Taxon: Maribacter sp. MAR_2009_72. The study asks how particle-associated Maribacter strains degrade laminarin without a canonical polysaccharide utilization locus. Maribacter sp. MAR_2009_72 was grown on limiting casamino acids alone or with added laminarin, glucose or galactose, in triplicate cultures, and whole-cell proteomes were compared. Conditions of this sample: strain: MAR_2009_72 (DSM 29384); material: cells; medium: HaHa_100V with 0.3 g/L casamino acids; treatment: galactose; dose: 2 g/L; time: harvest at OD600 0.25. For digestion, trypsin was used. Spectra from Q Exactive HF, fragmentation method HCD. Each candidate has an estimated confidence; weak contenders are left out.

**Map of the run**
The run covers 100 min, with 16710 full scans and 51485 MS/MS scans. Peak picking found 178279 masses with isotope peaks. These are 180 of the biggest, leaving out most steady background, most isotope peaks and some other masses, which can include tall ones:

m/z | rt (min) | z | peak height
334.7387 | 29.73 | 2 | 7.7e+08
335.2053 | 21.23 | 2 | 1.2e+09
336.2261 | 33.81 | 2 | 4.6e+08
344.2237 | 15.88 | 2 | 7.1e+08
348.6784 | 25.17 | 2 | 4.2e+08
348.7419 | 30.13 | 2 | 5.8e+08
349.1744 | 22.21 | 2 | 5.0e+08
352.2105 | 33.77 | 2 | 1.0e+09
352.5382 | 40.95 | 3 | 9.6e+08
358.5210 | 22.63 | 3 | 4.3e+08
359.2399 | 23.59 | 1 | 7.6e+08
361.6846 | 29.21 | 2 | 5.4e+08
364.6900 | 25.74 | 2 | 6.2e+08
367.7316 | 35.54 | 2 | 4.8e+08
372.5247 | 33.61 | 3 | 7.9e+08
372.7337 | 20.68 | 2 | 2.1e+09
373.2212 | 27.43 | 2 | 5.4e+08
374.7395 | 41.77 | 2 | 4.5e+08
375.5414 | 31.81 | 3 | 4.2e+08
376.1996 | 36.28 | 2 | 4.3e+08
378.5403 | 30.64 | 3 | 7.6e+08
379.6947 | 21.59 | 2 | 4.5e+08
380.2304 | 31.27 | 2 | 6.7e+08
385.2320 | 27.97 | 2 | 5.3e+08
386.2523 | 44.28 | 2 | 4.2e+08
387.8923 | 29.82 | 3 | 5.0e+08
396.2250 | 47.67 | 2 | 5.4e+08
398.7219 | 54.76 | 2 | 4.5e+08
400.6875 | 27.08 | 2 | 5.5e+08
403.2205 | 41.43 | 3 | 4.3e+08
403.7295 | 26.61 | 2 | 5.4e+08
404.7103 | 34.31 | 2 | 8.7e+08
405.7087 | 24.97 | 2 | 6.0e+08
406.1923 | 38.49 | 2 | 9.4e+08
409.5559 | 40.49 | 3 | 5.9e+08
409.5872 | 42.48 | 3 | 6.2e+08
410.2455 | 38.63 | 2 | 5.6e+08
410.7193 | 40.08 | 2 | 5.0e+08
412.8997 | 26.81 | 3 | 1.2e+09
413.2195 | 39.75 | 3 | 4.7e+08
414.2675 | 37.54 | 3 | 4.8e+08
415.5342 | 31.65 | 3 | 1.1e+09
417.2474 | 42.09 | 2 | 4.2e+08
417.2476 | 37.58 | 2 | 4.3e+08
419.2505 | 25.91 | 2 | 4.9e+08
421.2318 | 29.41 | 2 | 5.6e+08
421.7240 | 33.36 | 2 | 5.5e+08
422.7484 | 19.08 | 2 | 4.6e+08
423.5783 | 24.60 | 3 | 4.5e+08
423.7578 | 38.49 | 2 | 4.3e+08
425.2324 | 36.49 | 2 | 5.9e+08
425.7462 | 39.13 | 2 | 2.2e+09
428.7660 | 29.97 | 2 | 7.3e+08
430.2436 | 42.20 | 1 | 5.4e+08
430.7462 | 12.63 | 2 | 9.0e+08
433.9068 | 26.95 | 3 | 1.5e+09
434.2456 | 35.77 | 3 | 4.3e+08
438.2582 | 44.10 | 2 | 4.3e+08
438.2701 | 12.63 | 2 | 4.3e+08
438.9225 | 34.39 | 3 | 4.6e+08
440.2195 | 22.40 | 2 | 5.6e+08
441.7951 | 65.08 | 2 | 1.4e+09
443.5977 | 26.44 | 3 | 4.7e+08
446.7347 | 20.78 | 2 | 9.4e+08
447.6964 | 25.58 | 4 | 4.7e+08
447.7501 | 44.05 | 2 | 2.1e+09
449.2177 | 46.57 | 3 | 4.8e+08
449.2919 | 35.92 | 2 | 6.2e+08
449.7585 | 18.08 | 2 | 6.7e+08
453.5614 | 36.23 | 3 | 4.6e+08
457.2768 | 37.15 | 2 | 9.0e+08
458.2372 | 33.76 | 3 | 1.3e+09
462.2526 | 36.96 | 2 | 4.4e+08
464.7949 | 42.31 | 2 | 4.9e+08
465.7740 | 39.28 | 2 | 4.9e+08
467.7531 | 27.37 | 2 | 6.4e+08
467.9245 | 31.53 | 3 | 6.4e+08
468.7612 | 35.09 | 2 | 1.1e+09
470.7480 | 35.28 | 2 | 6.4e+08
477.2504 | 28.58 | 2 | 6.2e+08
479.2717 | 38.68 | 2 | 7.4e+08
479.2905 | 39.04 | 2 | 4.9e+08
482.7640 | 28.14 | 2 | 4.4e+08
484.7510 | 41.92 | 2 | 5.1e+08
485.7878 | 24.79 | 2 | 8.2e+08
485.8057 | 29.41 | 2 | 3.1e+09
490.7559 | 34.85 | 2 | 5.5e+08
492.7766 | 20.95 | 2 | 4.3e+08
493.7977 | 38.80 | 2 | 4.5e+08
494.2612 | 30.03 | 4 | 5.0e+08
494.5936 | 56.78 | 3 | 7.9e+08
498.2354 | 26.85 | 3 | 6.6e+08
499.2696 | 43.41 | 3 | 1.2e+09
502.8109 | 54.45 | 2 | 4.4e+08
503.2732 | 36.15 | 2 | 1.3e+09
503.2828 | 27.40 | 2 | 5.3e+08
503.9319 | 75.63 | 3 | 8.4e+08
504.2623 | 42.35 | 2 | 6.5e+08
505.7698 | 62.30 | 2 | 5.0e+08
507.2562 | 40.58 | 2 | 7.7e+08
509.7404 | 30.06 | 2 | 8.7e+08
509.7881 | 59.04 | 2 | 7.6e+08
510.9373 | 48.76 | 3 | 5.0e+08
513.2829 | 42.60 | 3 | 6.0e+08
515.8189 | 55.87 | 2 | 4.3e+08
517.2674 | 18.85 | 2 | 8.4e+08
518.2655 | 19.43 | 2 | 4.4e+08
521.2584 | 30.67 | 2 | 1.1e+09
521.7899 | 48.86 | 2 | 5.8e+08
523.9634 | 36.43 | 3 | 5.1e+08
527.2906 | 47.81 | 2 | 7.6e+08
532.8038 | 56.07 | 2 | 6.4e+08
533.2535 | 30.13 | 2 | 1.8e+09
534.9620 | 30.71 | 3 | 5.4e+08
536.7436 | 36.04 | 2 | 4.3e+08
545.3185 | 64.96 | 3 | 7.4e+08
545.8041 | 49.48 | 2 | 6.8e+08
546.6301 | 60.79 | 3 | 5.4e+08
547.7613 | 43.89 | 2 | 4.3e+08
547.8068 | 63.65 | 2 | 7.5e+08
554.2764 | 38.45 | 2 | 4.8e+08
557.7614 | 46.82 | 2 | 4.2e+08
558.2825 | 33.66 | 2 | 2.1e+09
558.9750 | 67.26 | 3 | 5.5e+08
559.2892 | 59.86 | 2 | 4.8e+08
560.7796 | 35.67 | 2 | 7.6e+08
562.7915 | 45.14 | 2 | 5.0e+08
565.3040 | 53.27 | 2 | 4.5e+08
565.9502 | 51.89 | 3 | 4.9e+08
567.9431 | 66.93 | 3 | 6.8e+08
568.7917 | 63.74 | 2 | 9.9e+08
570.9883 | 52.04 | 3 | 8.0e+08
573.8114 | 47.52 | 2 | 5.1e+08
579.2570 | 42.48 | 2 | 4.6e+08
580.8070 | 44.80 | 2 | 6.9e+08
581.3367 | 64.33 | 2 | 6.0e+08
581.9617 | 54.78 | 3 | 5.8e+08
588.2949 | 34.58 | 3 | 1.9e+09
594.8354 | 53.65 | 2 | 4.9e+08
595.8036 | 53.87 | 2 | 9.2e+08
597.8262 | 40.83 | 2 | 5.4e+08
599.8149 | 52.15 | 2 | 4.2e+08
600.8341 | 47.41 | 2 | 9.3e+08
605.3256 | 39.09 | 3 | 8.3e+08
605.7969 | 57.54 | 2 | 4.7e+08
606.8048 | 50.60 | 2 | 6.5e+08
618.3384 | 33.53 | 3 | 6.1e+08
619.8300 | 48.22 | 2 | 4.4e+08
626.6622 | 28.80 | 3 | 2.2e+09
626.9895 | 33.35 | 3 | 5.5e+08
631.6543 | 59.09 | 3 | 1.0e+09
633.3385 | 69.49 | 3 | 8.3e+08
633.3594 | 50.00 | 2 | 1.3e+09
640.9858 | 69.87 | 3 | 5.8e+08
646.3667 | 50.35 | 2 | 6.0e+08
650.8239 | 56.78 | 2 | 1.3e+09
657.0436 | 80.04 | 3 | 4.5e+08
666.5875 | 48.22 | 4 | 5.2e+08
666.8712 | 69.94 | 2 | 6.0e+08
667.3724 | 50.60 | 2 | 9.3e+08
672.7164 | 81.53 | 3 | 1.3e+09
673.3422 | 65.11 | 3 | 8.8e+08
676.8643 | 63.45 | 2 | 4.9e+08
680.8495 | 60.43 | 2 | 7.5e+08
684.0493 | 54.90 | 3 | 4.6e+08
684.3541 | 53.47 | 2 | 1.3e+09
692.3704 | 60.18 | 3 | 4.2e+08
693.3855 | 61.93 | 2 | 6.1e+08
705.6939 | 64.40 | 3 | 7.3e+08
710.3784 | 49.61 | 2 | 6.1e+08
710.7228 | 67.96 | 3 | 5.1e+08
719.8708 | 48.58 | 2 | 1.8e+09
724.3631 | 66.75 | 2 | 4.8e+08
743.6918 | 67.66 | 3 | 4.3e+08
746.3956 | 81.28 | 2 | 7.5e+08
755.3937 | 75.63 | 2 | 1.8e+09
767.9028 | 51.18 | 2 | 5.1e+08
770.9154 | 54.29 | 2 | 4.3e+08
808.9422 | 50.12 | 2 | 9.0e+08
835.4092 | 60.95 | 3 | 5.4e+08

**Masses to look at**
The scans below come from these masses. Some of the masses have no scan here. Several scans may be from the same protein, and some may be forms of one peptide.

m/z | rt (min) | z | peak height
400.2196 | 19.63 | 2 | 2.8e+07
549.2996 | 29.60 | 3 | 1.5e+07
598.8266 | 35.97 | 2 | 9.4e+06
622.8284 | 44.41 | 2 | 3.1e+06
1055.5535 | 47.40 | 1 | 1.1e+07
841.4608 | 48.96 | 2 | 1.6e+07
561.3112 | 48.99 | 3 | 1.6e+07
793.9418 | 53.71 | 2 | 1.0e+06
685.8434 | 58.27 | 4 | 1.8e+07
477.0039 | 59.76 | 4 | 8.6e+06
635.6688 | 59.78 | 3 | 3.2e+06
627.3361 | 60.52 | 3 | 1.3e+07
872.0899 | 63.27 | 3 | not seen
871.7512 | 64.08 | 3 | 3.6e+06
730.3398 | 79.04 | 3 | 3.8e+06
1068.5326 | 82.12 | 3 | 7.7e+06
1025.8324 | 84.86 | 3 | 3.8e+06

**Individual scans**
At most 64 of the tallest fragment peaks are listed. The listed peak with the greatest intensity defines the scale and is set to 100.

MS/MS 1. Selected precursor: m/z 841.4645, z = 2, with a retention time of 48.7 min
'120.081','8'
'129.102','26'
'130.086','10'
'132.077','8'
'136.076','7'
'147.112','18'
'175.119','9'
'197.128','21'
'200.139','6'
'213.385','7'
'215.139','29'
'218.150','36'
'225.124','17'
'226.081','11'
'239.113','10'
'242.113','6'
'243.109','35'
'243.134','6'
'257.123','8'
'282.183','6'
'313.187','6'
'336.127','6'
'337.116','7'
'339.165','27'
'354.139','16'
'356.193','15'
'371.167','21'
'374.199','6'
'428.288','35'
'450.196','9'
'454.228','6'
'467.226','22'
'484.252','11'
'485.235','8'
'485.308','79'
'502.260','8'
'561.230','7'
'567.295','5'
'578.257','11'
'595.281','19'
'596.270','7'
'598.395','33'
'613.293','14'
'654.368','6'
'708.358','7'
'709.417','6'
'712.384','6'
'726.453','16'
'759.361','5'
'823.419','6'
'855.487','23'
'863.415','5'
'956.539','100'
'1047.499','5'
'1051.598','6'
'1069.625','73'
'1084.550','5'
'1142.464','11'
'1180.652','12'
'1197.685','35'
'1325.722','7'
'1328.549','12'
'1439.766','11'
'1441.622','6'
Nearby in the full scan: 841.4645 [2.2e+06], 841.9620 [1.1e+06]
Leading candidate: EINQQITEQIGPIAK
Probability correct: 0.90
Close rivals: none
Source protein: a variant or close relative of Acetate--CoA ligase (SAMN05192545_2006, A0ABY0UJH1, Maribacter dokdonensis)
Fragment ions:
956.54 y9
485.31 y5
1069.63 y10
218.15 y2
243.11 int. NQ
428.29 y4
1197.69 y11
598.40 y6
215.14 a2
339.17 b3-H2O
129.10 y1-H2O
855.49 y8
467.23 b4-H2O
371.17 int. NQQ
595.28 b5-H2O
147.11 y1
225.12 b2-H2O
726.45 y7
356.19 int. INQ
613.29 b5
1180.65 y11-NH3
484.25 int. INQQ
130.09 y1-NH3
485.24 b4
257.12 int. QQ
596.27 b5-NH3
654.37 y12-H2O++
709.42 y7-NH3
200.14 y2-H2O
243.13 b2
282.18 int. PIA

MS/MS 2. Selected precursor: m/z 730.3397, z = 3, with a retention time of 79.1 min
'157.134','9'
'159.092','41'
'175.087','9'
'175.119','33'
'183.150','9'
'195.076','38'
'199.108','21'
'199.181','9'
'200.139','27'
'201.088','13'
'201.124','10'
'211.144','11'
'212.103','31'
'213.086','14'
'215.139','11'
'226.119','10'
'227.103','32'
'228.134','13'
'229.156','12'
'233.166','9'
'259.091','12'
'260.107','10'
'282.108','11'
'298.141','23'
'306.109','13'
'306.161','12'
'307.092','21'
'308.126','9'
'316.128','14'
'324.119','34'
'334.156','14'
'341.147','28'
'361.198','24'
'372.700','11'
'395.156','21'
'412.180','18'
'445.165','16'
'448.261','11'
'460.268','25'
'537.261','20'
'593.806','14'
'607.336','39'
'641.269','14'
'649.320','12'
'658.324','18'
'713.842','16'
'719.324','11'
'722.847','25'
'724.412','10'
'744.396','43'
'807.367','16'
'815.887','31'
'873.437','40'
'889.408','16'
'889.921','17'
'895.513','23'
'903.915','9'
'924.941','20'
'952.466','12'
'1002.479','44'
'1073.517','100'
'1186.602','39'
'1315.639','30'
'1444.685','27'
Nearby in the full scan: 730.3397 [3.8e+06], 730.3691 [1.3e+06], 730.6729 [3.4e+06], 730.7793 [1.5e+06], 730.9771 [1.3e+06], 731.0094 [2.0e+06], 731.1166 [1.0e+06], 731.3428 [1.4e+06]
Leading candidate: NPEAFWEEIAEEHFVWR
Probability correct: 0.99
Close rivals: none
Source protein: Acetate--CoA ligase (SAMN05192545_2006, A0ABY0UJH1, Maribacter dokdonensis)
Fragment ions:
1073.52 y8
1002.48 y7
744.40 y5
159.09 imm W
873.44 y6
1186.60 y9
607.34 y4
195.08 b2-NH3
324.12 b3-NH3
175.12 y1
227.10 int. PE
212.10 b2
815.89 y12++
1315.64 y10
341.15 b3
1444.69 y11
460.27 y3
722.85 y11++
361.20 y2
298.14 int. PEA
395.16 b4-NH3
199.11 int. PE-CO
537.26 y8++
924.94 y14++
658.32 y10++
412.18 b4
807.37 y12-NH3++
713.84 y11-H2O++
316.13 int. WE
593.81 y9++
334.16 int. FW
201.09 int. EA
259.09 int. EE
649.32 y10-H2O++
306.16 int. FW-CO
372.70 y5++

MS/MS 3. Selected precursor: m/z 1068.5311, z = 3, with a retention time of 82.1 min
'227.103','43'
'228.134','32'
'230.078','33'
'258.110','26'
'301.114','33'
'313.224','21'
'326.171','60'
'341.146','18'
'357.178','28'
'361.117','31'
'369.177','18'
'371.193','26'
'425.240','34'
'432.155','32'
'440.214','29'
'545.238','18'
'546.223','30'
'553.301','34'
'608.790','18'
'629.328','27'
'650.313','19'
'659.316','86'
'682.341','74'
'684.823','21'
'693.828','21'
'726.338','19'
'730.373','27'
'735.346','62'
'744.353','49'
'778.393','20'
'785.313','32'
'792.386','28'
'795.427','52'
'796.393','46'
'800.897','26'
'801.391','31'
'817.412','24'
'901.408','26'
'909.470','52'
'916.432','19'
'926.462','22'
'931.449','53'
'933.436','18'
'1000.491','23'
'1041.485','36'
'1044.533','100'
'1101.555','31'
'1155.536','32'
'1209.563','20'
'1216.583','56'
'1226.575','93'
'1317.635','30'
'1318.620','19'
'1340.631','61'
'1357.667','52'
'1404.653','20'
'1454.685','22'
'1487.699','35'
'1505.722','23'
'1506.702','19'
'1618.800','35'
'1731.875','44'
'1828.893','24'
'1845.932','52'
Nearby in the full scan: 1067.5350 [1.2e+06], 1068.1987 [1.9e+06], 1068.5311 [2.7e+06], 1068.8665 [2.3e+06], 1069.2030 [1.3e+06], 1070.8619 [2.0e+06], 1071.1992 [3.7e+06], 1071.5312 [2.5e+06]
Leading candidate: KIASNDTSNLGDTSTLLNPEVVQEIMDNAL as its M+1 isotope
Probability correct: 0.98
Close rivals: none
Source protein: Acetate--CoA ligase (SAMN05192545_2006, A0ABY0UJH1, Maribacter dokdonensis)
Fragment ions:
1044.53 b10
659.32 b13++
682.34 int. PEVVQE
1340.63 y12-NH3
326.17 int. PEV
1216.58 b12
931.45 b9
1357.67 y12
1845.93 b18
744.35 b15-H2O++
1731.88 b17
227.10 int. PE
1487.70 b15-H2O
1618.80 b16
425.24 int. PEVV
553.30 int. PEVVQ
301.11 int. DNA
230.08 int. ND
432.16 int. MDNA
228.13 int. NL
361.12 int. MDN
801.39 b16-NH3++
1101.56 b11
1317.64 b13
546.22 y5-NH3
440.21 int. NPEV
357.18 b7-NH3++
730.37 b7
629.33 b6
258.11 int. QE
371.19 int. QEI
800.90 b16-H2O++
1828.89 b18-NH3
817.41 b8
1505.72 b15
1454.69 y13-NH3
693.83 b14-H2O++
313.22 b3
1404.65 b14
650.31 b13-H2O++
341.15 int. NPE
933.44 y8
608.79 b12++
545.24 y5-H2O

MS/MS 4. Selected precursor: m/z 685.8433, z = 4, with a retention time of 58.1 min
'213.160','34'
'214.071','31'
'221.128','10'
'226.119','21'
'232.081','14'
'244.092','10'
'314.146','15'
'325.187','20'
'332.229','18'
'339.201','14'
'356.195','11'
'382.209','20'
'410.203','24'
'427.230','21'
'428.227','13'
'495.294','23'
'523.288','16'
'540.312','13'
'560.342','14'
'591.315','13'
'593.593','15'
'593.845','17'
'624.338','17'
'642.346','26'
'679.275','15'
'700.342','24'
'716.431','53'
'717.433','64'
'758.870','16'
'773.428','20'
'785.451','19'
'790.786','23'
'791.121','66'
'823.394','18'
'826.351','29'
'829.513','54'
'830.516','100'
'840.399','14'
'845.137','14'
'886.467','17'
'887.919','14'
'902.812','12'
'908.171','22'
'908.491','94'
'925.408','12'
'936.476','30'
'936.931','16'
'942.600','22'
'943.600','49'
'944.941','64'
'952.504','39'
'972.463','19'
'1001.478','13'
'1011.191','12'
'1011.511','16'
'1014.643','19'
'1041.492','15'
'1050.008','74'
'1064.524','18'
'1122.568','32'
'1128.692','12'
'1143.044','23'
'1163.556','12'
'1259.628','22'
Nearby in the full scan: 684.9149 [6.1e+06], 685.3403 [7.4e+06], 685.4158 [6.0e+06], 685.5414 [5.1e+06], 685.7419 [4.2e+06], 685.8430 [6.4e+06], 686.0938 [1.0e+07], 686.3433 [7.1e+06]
Leading candidate: VLGSVGEPINEEAWHWYNNNVGKK
Probability correct: 0.99
Close rivals: none
Source protein: Acetate--CoA ligase (SAMN05192545_2006, A0ABY0UJH1, Maribacter dokdonensis)
Fragment ions:
1050.01 y17++
944.94 y15++
213.16 b2
1122.57 y9
642.35 b7
700.34 y17+++
495.29 b6-H2O
1143.04 y19++
1259.63 y10
325.19 int. PIN
773.43 y7
332.23 y3
823.39 y13++
624.34 b7-H2O
758.87 y12++
1041.49 b18++
339.20 b4-H2O
887.92 y14++
1001.48 y16++
Probable second peptide in the scan: LGANAILGVSLAAAK (2+), giving b4 356.20, b5 427.23, b6 540.31, y6 560.34, y8 716.43, y9 829.51, y10 942.60

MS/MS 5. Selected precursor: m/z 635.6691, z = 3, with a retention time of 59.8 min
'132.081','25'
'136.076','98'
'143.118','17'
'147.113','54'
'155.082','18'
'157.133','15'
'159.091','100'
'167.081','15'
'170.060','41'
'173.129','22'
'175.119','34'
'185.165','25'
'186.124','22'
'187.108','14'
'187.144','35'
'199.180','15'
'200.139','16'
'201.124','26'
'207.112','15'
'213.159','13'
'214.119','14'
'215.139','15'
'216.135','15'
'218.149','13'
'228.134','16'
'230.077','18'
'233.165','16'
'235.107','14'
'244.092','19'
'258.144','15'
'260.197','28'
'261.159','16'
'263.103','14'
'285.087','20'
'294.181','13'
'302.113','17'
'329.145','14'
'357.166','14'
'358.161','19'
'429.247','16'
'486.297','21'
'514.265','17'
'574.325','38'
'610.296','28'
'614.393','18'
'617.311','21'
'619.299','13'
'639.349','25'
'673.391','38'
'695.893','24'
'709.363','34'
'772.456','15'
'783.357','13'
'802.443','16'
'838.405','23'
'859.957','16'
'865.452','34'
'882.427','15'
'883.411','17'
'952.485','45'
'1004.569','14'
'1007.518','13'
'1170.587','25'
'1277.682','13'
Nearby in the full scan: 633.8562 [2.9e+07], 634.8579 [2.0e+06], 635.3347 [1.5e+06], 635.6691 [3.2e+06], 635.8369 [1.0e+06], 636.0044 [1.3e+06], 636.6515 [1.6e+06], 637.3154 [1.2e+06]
Leading candidate: WDNVLSWDFKKPEIK
Probability correct: 0.99
Close rivals: none
Source protein: Acetate--CoA ligase (SAMN05192545_2006, A0ABY0UJH1, Maribacter dokdonensis)
Fragment ions:
159.09 imm W
147.11 y1
610.30 b5-H2O
260.20 y2
639.35 y10++
695.89 y11++
486.30 y4
614.39 y5
883.41 b7-H2O
302.11 b2
802.44 y13++
859.96 y14++
329.15 int. DNV
1004.57 y8
1277.68 y10

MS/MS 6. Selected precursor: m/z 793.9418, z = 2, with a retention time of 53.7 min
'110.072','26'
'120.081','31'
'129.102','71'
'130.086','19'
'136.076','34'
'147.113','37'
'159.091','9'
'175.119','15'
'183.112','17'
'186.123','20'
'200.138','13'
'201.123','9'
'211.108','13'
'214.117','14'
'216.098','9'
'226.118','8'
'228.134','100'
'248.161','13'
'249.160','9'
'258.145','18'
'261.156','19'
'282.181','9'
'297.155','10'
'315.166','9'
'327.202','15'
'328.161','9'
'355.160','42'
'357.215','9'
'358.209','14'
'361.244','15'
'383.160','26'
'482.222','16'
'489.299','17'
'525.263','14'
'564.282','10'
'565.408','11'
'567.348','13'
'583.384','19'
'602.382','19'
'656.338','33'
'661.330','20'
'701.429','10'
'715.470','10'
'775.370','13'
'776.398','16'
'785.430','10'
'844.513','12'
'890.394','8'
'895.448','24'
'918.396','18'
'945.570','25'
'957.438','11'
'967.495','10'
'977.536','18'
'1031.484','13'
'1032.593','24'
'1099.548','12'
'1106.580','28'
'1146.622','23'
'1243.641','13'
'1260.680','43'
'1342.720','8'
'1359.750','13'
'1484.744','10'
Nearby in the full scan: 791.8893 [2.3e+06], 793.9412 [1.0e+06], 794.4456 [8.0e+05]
Leading candidate: INVNNSTELLQLTK
Probability correct: 0.99
Close rivals: none
Fragment ions:
228.13 b2
129.10 y1-H2O
1260.68 y11
147.11 y1
1032.59 y9
602.38 y5
130.09 y1-NH3
489.30 y4
327.20 b3
361.24 y3
1243.64 y11-NH3
200.14 a2
248.16 y2
211.11 b2-NH3
1359.75 y12
844.51 y7
715.47 y6
785.43 p-NH3++
328.16 int. NVN
1342.72 y12-NH3

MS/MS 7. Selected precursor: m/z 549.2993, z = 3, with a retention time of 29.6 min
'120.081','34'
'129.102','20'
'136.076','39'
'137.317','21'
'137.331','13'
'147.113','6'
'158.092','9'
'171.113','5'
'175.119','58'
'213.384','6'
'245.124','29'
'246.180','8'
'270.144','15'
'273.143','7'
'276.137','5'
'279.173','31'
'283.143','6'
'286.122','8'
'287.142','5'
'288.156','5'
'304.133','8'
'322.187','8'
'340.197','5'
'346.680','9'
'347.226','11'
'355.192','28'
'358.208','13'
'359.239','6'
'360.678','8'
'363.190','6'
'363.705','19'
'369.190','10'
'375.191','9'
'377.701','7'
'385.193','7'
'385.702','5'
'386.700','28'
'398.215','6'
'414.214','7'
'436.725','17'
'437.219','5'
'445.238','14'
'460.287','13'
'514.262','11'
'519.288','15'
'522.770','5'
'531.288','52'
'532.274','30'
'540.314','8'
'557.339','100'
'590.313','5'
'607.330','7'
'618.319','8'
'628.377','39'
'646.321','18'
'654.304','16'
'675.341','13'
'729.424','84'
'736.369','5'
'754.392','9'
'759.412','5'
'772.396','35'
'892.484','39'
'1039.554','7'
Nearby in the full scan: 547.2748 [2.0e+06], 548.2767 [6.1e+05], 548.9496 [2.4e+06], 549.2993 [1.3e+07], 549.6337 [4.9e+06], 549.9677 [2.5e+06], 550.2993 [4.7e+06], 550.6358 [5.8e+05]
Leading candidate: HKVNQFYTAPTAIR
Probability correct: 0.99
Close rivals: none
Source protein: Acetate--CoA ligase (SAMN05192545_2006, A0ABY0UJH1, Maribacter dokdonensis)
Fragment ions:
557.34 y5
729.42 y7
175.12 y1
628.38 y6
136.08 imm Y
892.48 y8
120.08 imm F
279.17 y5++
270.14 int. TAP
460.29 y4
369.19 b6-NH3++
158.09 y1-NH3
754.39 b6
540.31 y5-NH3
377.70 b6++
1039.55 y9
607.33 b5
359.24 y3
Probable second peptide in the scan: M[+15.9949]KAELGINPGSEQVR (3+), giving b2 276.14, y4 531.29, y5 618.32, b6 646.32, y6 675.34, y7 772.40

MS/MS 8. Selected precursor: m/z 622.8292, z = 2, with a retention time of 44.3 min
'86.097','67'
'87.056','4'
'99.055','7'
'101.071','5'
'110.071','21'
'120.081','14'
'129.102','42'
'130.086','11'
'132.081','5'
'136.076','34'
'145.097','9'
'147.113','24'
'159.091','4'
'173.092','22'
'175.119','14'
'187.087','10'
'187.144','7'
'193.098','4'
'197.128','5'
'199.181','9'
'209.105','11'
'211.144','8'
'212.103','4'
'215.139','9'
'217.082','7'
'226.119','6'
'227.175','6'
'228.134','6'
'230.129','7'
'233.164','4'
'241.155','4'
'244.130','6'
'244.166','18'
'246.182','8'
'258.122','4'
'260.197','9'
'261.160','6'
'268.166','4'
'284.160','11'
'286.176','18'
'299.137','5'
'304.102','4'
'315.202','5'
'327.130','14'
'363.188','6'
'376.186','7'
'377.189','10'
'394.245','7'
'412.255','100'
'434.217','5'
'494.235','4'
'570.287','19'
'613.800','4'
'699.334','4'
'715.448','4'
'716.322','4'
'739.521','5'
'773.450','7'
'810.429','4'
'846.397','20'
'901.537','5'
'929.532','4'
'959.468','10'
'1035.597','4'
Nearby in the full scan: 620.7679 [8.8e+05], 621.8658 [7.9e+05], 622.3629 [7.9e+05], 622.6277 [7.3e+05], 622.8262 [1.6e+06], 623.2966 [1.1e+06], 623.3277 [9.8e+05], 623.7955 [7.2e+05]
Leading candidate: TAIIFEPNDPK
Probability correct: 0.85
Close rivals: TAILFEPNDPK (confidence 0.15)
Source protein: Acetate--CoA ligase (SAMN05192545_2006, A0ABY0UJH1, Maribacter dokdonensis) (or a close relative)
Fragment ions, assuming the first:
86.10 imm L/I
129.10 y1-H2O
147.11 y1
173.09 b2
846.40 y7
570.29 y5
244.17 y2
286.18 b3
327.13 int. PND
120.08 imm F
130.09 y1-NH3
145.10 a2
699.33 y6
87.06 imm N
268.17 b3-H2O

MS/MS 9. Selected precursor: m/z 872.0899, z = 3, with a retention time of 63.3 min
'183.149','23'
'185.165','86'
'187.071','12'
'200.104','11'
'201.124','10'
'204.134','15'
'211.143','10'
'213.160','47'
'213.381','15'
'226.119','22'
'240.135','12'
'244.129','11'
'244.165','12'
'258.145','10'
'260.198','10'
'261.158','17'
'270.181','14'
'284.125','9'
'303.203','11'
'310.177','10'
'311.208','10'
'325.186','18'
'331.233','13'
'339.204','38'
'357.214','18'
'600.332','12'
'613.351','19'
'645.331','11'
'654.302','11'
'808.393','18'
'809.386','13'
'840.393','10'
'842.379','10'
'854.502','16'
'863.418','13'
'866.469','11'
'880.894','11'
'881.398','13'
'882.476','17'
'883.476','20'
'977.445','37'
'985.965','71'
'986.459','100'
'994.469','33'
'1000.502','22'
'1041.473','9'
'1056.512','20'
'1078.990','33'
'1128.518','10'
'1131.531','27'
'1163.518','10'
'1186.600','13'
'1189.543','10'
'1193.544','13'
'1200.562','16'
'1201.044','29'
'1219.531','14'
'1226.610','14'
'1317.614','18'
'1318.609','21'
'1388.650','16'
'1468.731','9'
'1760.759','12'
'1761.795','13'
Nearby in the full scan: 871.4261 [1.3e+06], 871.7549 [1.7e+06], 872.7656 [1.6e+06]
Leading candidate: VLGSVGEPINEEAWHWYNNNVGK as its M+2 isotope
Probability correct: 0.99
Close rivals: none
Source protein: Acetate--CoA ligase (SAMN05192545_2006, A0ABY0UJH1, Maribacter dokdonensis)
Fragment ions:
986.46 y16++ iso1
185.17 a2
985.97 y16++
213.16 b2
339.20 b4-H2O
977.45 y8-NH3
994.47 y8
1078.99 y18++
1131.53 y9
183.15 int. PI-CO
226.12 int. GSV-H2O
1318.61 y10 iso1
1317.61 y10
808.39 y7
357.21 b4
325.19 int. PIN
1388.65 y11
1200.56 y21++
204.13 y2
270.18 b3
881.40 y14++ iso1
240.14 int. LGS-H2O
187.07 int. GE
1760.76 y14
244.13 int. GSV
303.20 y3
645.33 y6
880.89 y14++
258.15 int. LGS
211.14 int. PI
1163.52 y20-NH3++
1128.52 y19++
284.13 int. GEP

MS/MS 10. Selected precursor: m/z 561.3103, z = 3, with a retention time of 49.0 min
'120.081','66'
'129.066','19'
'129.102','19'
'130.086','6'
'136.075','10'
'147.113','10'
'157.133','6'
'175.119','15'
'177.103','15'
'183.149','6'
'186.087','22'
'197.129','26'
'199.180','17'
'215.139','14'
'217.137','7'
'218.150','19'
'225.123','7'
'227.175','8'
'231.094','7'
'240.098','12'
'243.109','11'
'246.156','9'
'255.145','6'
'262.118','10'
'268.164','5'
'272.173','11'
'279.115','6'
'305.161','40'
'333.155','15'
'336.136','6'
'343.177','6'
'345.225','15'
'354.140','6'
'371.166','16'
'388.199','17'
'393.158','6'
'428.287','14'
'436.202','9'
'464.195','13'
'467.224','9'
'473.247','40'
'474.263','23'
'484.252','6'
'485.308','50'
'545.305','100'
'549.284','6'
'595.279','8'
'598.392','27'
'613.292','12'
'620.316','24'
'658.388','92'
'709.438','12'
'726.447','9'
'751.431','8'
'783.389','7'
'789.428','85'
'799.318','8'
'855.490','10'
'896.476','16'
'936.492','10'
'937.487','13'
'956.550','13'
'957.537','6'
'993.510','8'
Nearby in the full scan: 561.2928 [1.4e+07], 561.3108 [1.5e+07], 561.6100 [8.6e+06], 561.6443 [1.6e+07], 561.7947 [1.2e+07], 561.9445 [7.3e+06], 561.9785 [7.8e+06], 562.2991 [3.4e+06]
Same neutral mass as scan 1, at another charge and at about the same time. The peaks in common include that scan's y1, y2, y4, y5, y6, y7, y8 and y9.
Leading candidate: EINQQITEQIGPIAK
Probability correct: 0.99
Close rivals: none
Source protein: a variant or close relative of Acetate--CoA ligase (SAMN05192545_2006, A0ABY0UJH1, Maribacter dokdonensis)
Fragment ions:
485.31 y5
598.39 y6
129.10 y1-H2O
218.15 y2
428.29 y4
215.14 a2
956.55 y9
613.29 b5
855.49 y8
147.11 y1
726.45 y7
467.22 b4-H2O
595.28 b5-H2O
225.12 b2-H2O
130.09 y1-NH3
Probable second peptide in the scan: AGGFMIAEVAR (2+), giving b2 129.07, y1 175.12, b3 186.09, y2 246.16, b4 333.16, y3 345.23, b5 464.20, y4 474.26, y5 545.31, y6 658.39, y7 789.43, y8 936.49

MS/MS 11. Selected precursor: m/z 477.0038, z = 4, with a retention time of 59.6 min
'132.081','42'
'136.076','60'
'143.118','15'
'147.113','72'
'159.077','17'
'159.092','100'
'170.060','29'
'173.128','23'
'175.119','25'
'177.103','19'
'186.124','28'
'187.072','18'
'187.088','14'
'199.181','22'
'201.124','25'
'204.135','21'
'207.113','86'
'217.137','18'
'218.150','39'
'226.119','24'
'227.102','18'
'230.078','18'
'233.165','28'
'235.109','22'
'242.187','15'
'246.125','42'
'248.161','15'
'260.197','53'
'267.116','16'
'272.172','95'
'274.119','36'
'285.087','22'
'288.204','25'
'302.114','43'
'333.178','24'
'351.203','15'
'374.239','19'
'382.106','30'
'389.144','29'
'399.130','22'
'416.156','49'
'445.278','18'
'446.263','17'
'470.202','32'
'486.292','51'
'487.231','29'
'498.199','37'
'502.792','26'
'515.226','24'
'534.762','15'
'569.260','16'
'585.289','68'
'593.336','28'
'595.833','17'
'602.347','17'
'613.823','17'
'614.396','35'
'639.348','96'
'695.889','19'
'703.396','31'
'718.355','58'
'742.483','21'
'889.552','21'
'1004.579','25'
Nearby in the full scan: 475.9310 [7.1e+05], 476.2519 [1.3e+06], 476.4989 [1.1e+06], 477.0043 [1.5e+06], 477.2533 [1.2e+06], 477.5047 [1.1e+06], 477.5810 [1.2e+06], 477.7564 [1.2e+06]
Same neutral mass as scan 5, at another charge and at about the same time. The peaks in common include scan 5's b2, y1, y2, y4, y8, y10++ and y11++.
Leading candidate: WDNVLSWDFKKPEIK
Probability correct: 0.99
Close rivals: none
Source protein: Acetate--CoA ligase (SAMN05192545_2006, A0ABY0UJH1, Maribacter dokdonensis)
Fragment ions:
159.09 imm W
639.35 y10++
147.11 y1
260.20 y2
486.29 y4
416.16 b3
302.11 b2
498.20 b4-NH3
274.12 a2
389.14 int. SWD
487.23 a4
502.79 y8++
1004.58 y8
515.23 b4
399.13 b3-NH3
889.55 y7
742.48 y6
695.89 y11++
445.28 y7++
595.83 y9++
242.19 y2-H2O

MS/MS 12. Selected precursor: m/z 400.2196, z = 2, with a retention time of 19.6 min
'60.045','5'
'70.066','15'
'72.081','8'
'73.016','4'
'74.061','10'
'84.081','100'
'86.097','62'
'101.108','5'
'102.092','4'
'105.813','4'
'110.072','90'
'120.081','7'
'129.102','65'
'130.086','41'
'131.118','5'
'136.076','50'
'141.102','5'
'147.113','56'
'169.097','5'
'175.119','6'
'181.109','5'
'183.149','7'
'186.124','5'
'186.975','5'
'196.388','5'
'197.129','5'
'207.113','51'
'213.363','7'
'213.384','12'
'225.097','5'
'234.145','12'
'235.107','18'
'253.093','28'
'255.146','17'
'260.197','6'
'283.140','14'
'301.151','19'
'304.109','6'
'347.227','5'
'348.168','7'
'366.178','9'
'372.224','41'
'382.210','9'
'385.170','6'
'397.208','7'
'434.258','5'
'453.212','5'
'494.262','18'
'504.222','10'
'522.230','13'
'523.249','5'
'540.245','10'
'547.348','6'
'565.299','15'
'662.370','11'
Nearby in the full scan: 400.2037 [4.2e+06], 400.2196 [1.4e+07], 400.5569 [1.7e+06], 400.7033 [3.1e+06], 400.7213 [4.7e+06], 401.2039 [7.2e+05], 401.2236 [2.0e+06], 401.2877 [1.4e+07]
Leading candidate: HDLSSLK
Probability correct: 0.99
Close rivals: none
Source protein: Acetate--CoA ligase (SAMN05192545_2006, A0ABY0UJH1, Maribacter dokdonensis)
Fragment ions:
84.08 imm K-NH3
110.07 imm H
129.10 y1-H2O
86.10 imm L/I
147.11 y1
130.09 y1-NH3
253.09 b2
522.23 b5-H2O
662.37 y6
540.25 b5
366.18 b3
348.17 b3-H2O
547.35 y5
260.20 y2
434.26 y4
101.11 imm K
453.21 b4
347.23 y3
225.10 a2
60.05 imm S

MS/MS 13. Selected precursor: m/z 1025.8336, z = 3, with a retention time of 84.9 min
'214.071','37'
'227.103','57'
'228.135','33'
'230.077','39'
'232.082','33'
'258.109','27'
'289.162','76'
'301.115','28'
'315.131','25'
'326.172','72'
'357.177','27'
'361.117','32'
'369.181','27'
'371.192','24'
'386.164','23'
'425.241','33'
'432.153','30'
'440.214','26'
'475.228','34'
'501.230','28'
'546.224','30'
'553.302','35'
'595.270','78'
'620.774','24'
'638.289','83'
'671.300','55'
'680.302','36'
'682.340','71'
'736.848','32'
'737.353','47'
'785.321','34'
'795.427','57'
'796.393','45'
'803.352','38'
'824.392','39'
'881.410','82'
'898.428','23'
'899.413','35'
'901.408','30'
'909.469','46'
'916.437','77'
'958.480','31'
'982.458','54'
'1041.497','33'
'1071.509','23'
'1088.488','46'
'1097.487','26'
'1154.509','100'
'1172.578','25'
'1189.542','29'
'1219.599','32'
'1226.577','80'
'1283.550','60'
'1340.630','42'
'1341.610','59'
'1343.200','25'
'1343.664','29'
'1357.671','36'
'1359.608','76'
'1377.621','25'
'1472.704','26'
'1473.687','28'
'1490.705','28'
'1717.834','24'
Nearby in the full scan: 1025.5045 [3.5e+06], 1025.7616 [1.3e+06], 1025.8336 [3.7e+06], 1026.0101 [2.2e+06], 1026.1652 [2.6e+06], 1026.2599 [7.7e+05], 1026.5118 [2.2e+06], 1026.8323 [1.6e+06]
Leading candidate: IASNDTSNLGDTSTLLNPEVVQEIMDNAL as its M+1 isotope
Probability correct: 0.90
Close rivals: none
Source protein: Acetate--CoA ligase (SAMN05192545_2006, A0ABY0UJH1, Maribacter dokdonensis)
Fragment ions:
916.44 b9
1359.61 b14-H2O
326.17 int. PEV
682.34 int. PEVVQE
671.30 b7-H2O
1088.49 b11
1340.63 y12-NH3
803.35 b8
1357.67 y12
899.41 b9-NH3
553.30 int. PEVVQ
425.24 int. PEVV
361.12 int. MDN
432.15 int. MDNA
546.22 y5-NH3
1189.54 b12
501.23 b5
1490.71 b15
301.12 int. DNA
1473.69 b15-NH3
369.18 b4-NH3
357.18 int. VQE
1472.70 b15-H2O
440.21 int. NPEV
1377.62 b14
1717.83 b17
371.19 int. QEI
898.43 b9-H2O

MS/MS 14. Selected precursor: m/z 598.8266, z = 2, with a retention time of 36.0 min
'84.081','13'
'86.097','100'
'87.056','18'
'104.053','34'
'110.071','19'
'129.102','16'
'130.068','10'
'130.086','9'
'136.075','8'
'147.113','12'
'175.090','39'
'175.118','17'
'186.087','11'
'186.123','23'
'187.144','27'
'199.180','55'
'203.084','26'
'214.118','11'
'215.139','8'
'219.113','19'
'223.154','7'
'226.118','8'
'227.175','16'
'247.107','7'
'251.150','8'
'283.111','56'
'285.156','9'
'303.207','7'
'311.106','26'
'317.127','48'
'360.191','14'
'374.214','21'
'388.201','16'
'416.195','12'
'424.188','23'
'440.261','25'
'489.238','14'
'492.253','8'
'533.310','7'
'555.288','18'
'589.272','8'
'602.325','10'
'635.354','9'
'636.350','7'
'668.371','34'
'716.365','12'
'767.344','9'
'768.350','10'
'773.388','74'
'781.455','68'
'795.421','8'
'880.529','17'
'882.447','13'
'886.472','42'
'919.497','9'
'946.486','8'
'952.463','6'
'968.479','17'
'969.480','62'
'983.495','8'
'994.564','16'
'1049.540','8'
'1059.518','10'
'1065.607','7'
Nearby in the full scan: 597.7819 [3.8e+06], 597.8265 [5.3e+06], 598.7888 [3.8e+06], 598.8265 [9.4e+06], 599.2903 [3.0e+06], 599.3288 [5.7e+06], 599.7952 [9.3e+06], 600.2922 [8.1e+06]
Leading candidate: MANVLLDHGVK
Probability correct: 0.99
Close rivals: none
Source protein: Acetate--CoA ligase (SAMN05192545_2006, A0ABY0UJH1, Maribacter dokdonensis)
Fragment ions:
86.10 imm L/I
781.46 y7
317.13 b3
175.09 a2
104.05 imm M
668.37 y6
203.08 b2
440.26 y4
110.07 imm H
555.29 y5
87.06 imm N
880.53 y8
388.20 a4
129.10 y1-H2O
994.56 y9
84.08 imm K-NH3
147.11 y1
416.20 b4
285.16 int. ANV
130.09 y1-NH3
1065.61 y10
533.31 y10++

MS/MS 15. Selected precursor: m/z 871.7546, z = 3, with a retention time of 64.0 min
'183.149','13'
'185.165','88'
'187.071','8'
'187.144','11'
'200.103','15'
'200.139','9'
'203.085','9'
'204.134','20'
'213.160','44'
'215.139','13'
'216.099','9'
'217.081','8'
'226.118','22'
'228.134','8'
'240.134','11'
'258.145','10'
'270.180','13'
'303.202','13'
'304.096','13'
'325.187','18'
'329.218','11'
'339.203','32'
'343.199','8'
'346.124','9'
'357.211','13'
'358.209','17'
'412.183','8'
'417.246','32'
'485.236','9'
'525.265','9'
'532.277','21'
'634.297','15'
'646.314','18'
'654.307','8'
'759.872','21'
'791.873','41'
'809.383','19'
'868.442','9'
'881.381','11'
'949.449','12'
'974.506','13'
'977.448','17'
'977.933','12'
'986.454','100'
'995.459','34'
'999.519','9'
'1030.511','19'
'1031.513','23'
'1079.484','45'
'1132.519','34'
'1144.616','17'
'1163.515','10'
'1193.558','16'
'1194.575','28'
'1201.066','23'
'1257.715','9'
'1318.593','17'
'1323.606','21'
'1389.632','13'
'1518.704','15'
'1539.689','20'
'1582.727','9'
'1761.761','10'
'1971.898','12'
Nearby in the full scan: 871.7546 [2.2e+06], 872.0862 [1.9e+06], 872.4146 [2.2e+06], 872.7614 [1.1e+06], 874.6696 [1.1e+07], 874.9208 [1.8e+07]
Relative to scan 4, this peptide measures about 127.10 Da lighter. Recurring here: that scan's b2. Moved by the same mass, divided by the ion's charge: scan 4's y7 to 646.31 (y6 here), y9 to 995.46 (y8 here), y10 to 1132.52 (y9 here), y15++ to 881.38 (y14++ here), y17++ to 986.45 (y16++ here).
Leading candidate: VLGSVGEPINEEAWHWYNN[+0.9840]NVGK
Probability correct: 0.85
Close rivals: VLGSVGEPINEEAWHWYNNN[+0.9840]VGK (confidence 0.05)
Source protein: Acetate--CoA ligase (SAMN05192545_2006, A0ABY0UJH1, Maribacter dokdonensis)
Fragment ions, assuming the first:
986.45 y16++
185.17 a2
1079.48 y18++
213.16 b2
995.46 y8
1132.52 y9
417.25 y4
339.20 b4-H2O
532.28 y5
204.13 y2
809.38 y7
646.31 y6
325.19 int. PIN
977.45 y16-H2O++
1318.59 y10
270.18 b3
357.21 b4
1389.63 y11
303.20 y3
977.93 y16-NH3++
1971.90 y16
881.38 y14++
240.13 int. LGS-H2O
329.22 a4
1761.76 y14
258.15 int. LGS
1163.52 y20-H2O++
200.14 int. IN-CO
654.31 int. PINEEA
228.13 int. IN
187.07 int. GE

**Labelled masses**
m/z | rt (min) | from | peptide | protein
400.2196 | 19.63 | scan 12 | HDLSSLK | Acetate--CoA ligase (A0ABY0UJH1)
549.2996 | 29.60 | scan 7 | HKVNQFYTAPTAIR | Acetate--CoA ligase (A0ABY0UJH1)
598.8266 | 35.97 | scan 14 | MANVLLDHGVK | Acetate--CoA ligase (A0ABY0UJH1)
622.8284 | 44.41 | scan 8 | TAIIFEPNDPK | Acetate--CoA ligase (A0ABY0UJH1) (or a close relative)
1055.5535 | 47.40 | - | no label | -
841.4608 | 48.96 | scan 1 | EINQQITEQIGPIAK | a variant or close relative of Acetate--CoA ligase (A0ABY0UJH1)
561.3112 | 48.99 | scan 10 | EINQQITEQIGPIAK | a variant or close relative of Acetate--CoA ligase (A0ABY0UJH1)
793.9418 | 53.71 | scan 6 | INVNNSTELLQLTK | -
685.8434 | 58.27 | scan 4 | VLGSVGEPINEEAWHWYNNNVGKK | Acetate--CoA ligase (A0ABY0UJH1)
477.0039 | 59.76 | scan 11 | WDNVLSWDFKKPEIK | Acetate--CoA ligase (A0ABY0UJH1)
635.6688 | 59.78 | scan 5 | WDNVLSWDFKKPEIK | Acetate--CoA ligase (A0ABY0UJH1)
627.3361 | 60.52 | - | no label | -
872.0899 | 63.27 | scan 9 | VLGSVGEPINEEAWHWYNNNVGK as its M+2 isotope | Acetate--CoA ligase (A0ABY0UJH1)
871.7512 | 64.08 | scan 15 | VLGSVGEPINEEAWHWYNN[+0.9840]NVGK (site uncertain) | Acetate--CoA ligase (A0ABY0UJH1)
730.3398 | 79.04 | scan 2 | NPEAFWEEIAEEHFVWR | Acetate--CoA ligase (A0ABY0UJH1)
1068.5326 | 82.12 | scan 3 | KIASNDTSNLGDTSTLLNPEVVQEIMDNAL as its M+1 isotope | Acetate--CoA ligase (A0ABY0UJH1)
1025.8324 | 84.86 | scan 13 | IASNDTSNLGDTSTLLNPEVVQEIMDNAL as its M+1 isotope | Acetate--CoA ligase (A0ABY0UJH1)

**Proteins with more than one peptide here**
- Scans 1, 2, 3, 4, 5, 7, 8, 9, 10, 11, 12, 13, 14 and 15: 11 peptides of Acetate--CoA ligase (SAMN05192545_2006, A0ABY0UJH1, Maribacter dokdonensis) or of its close relatives.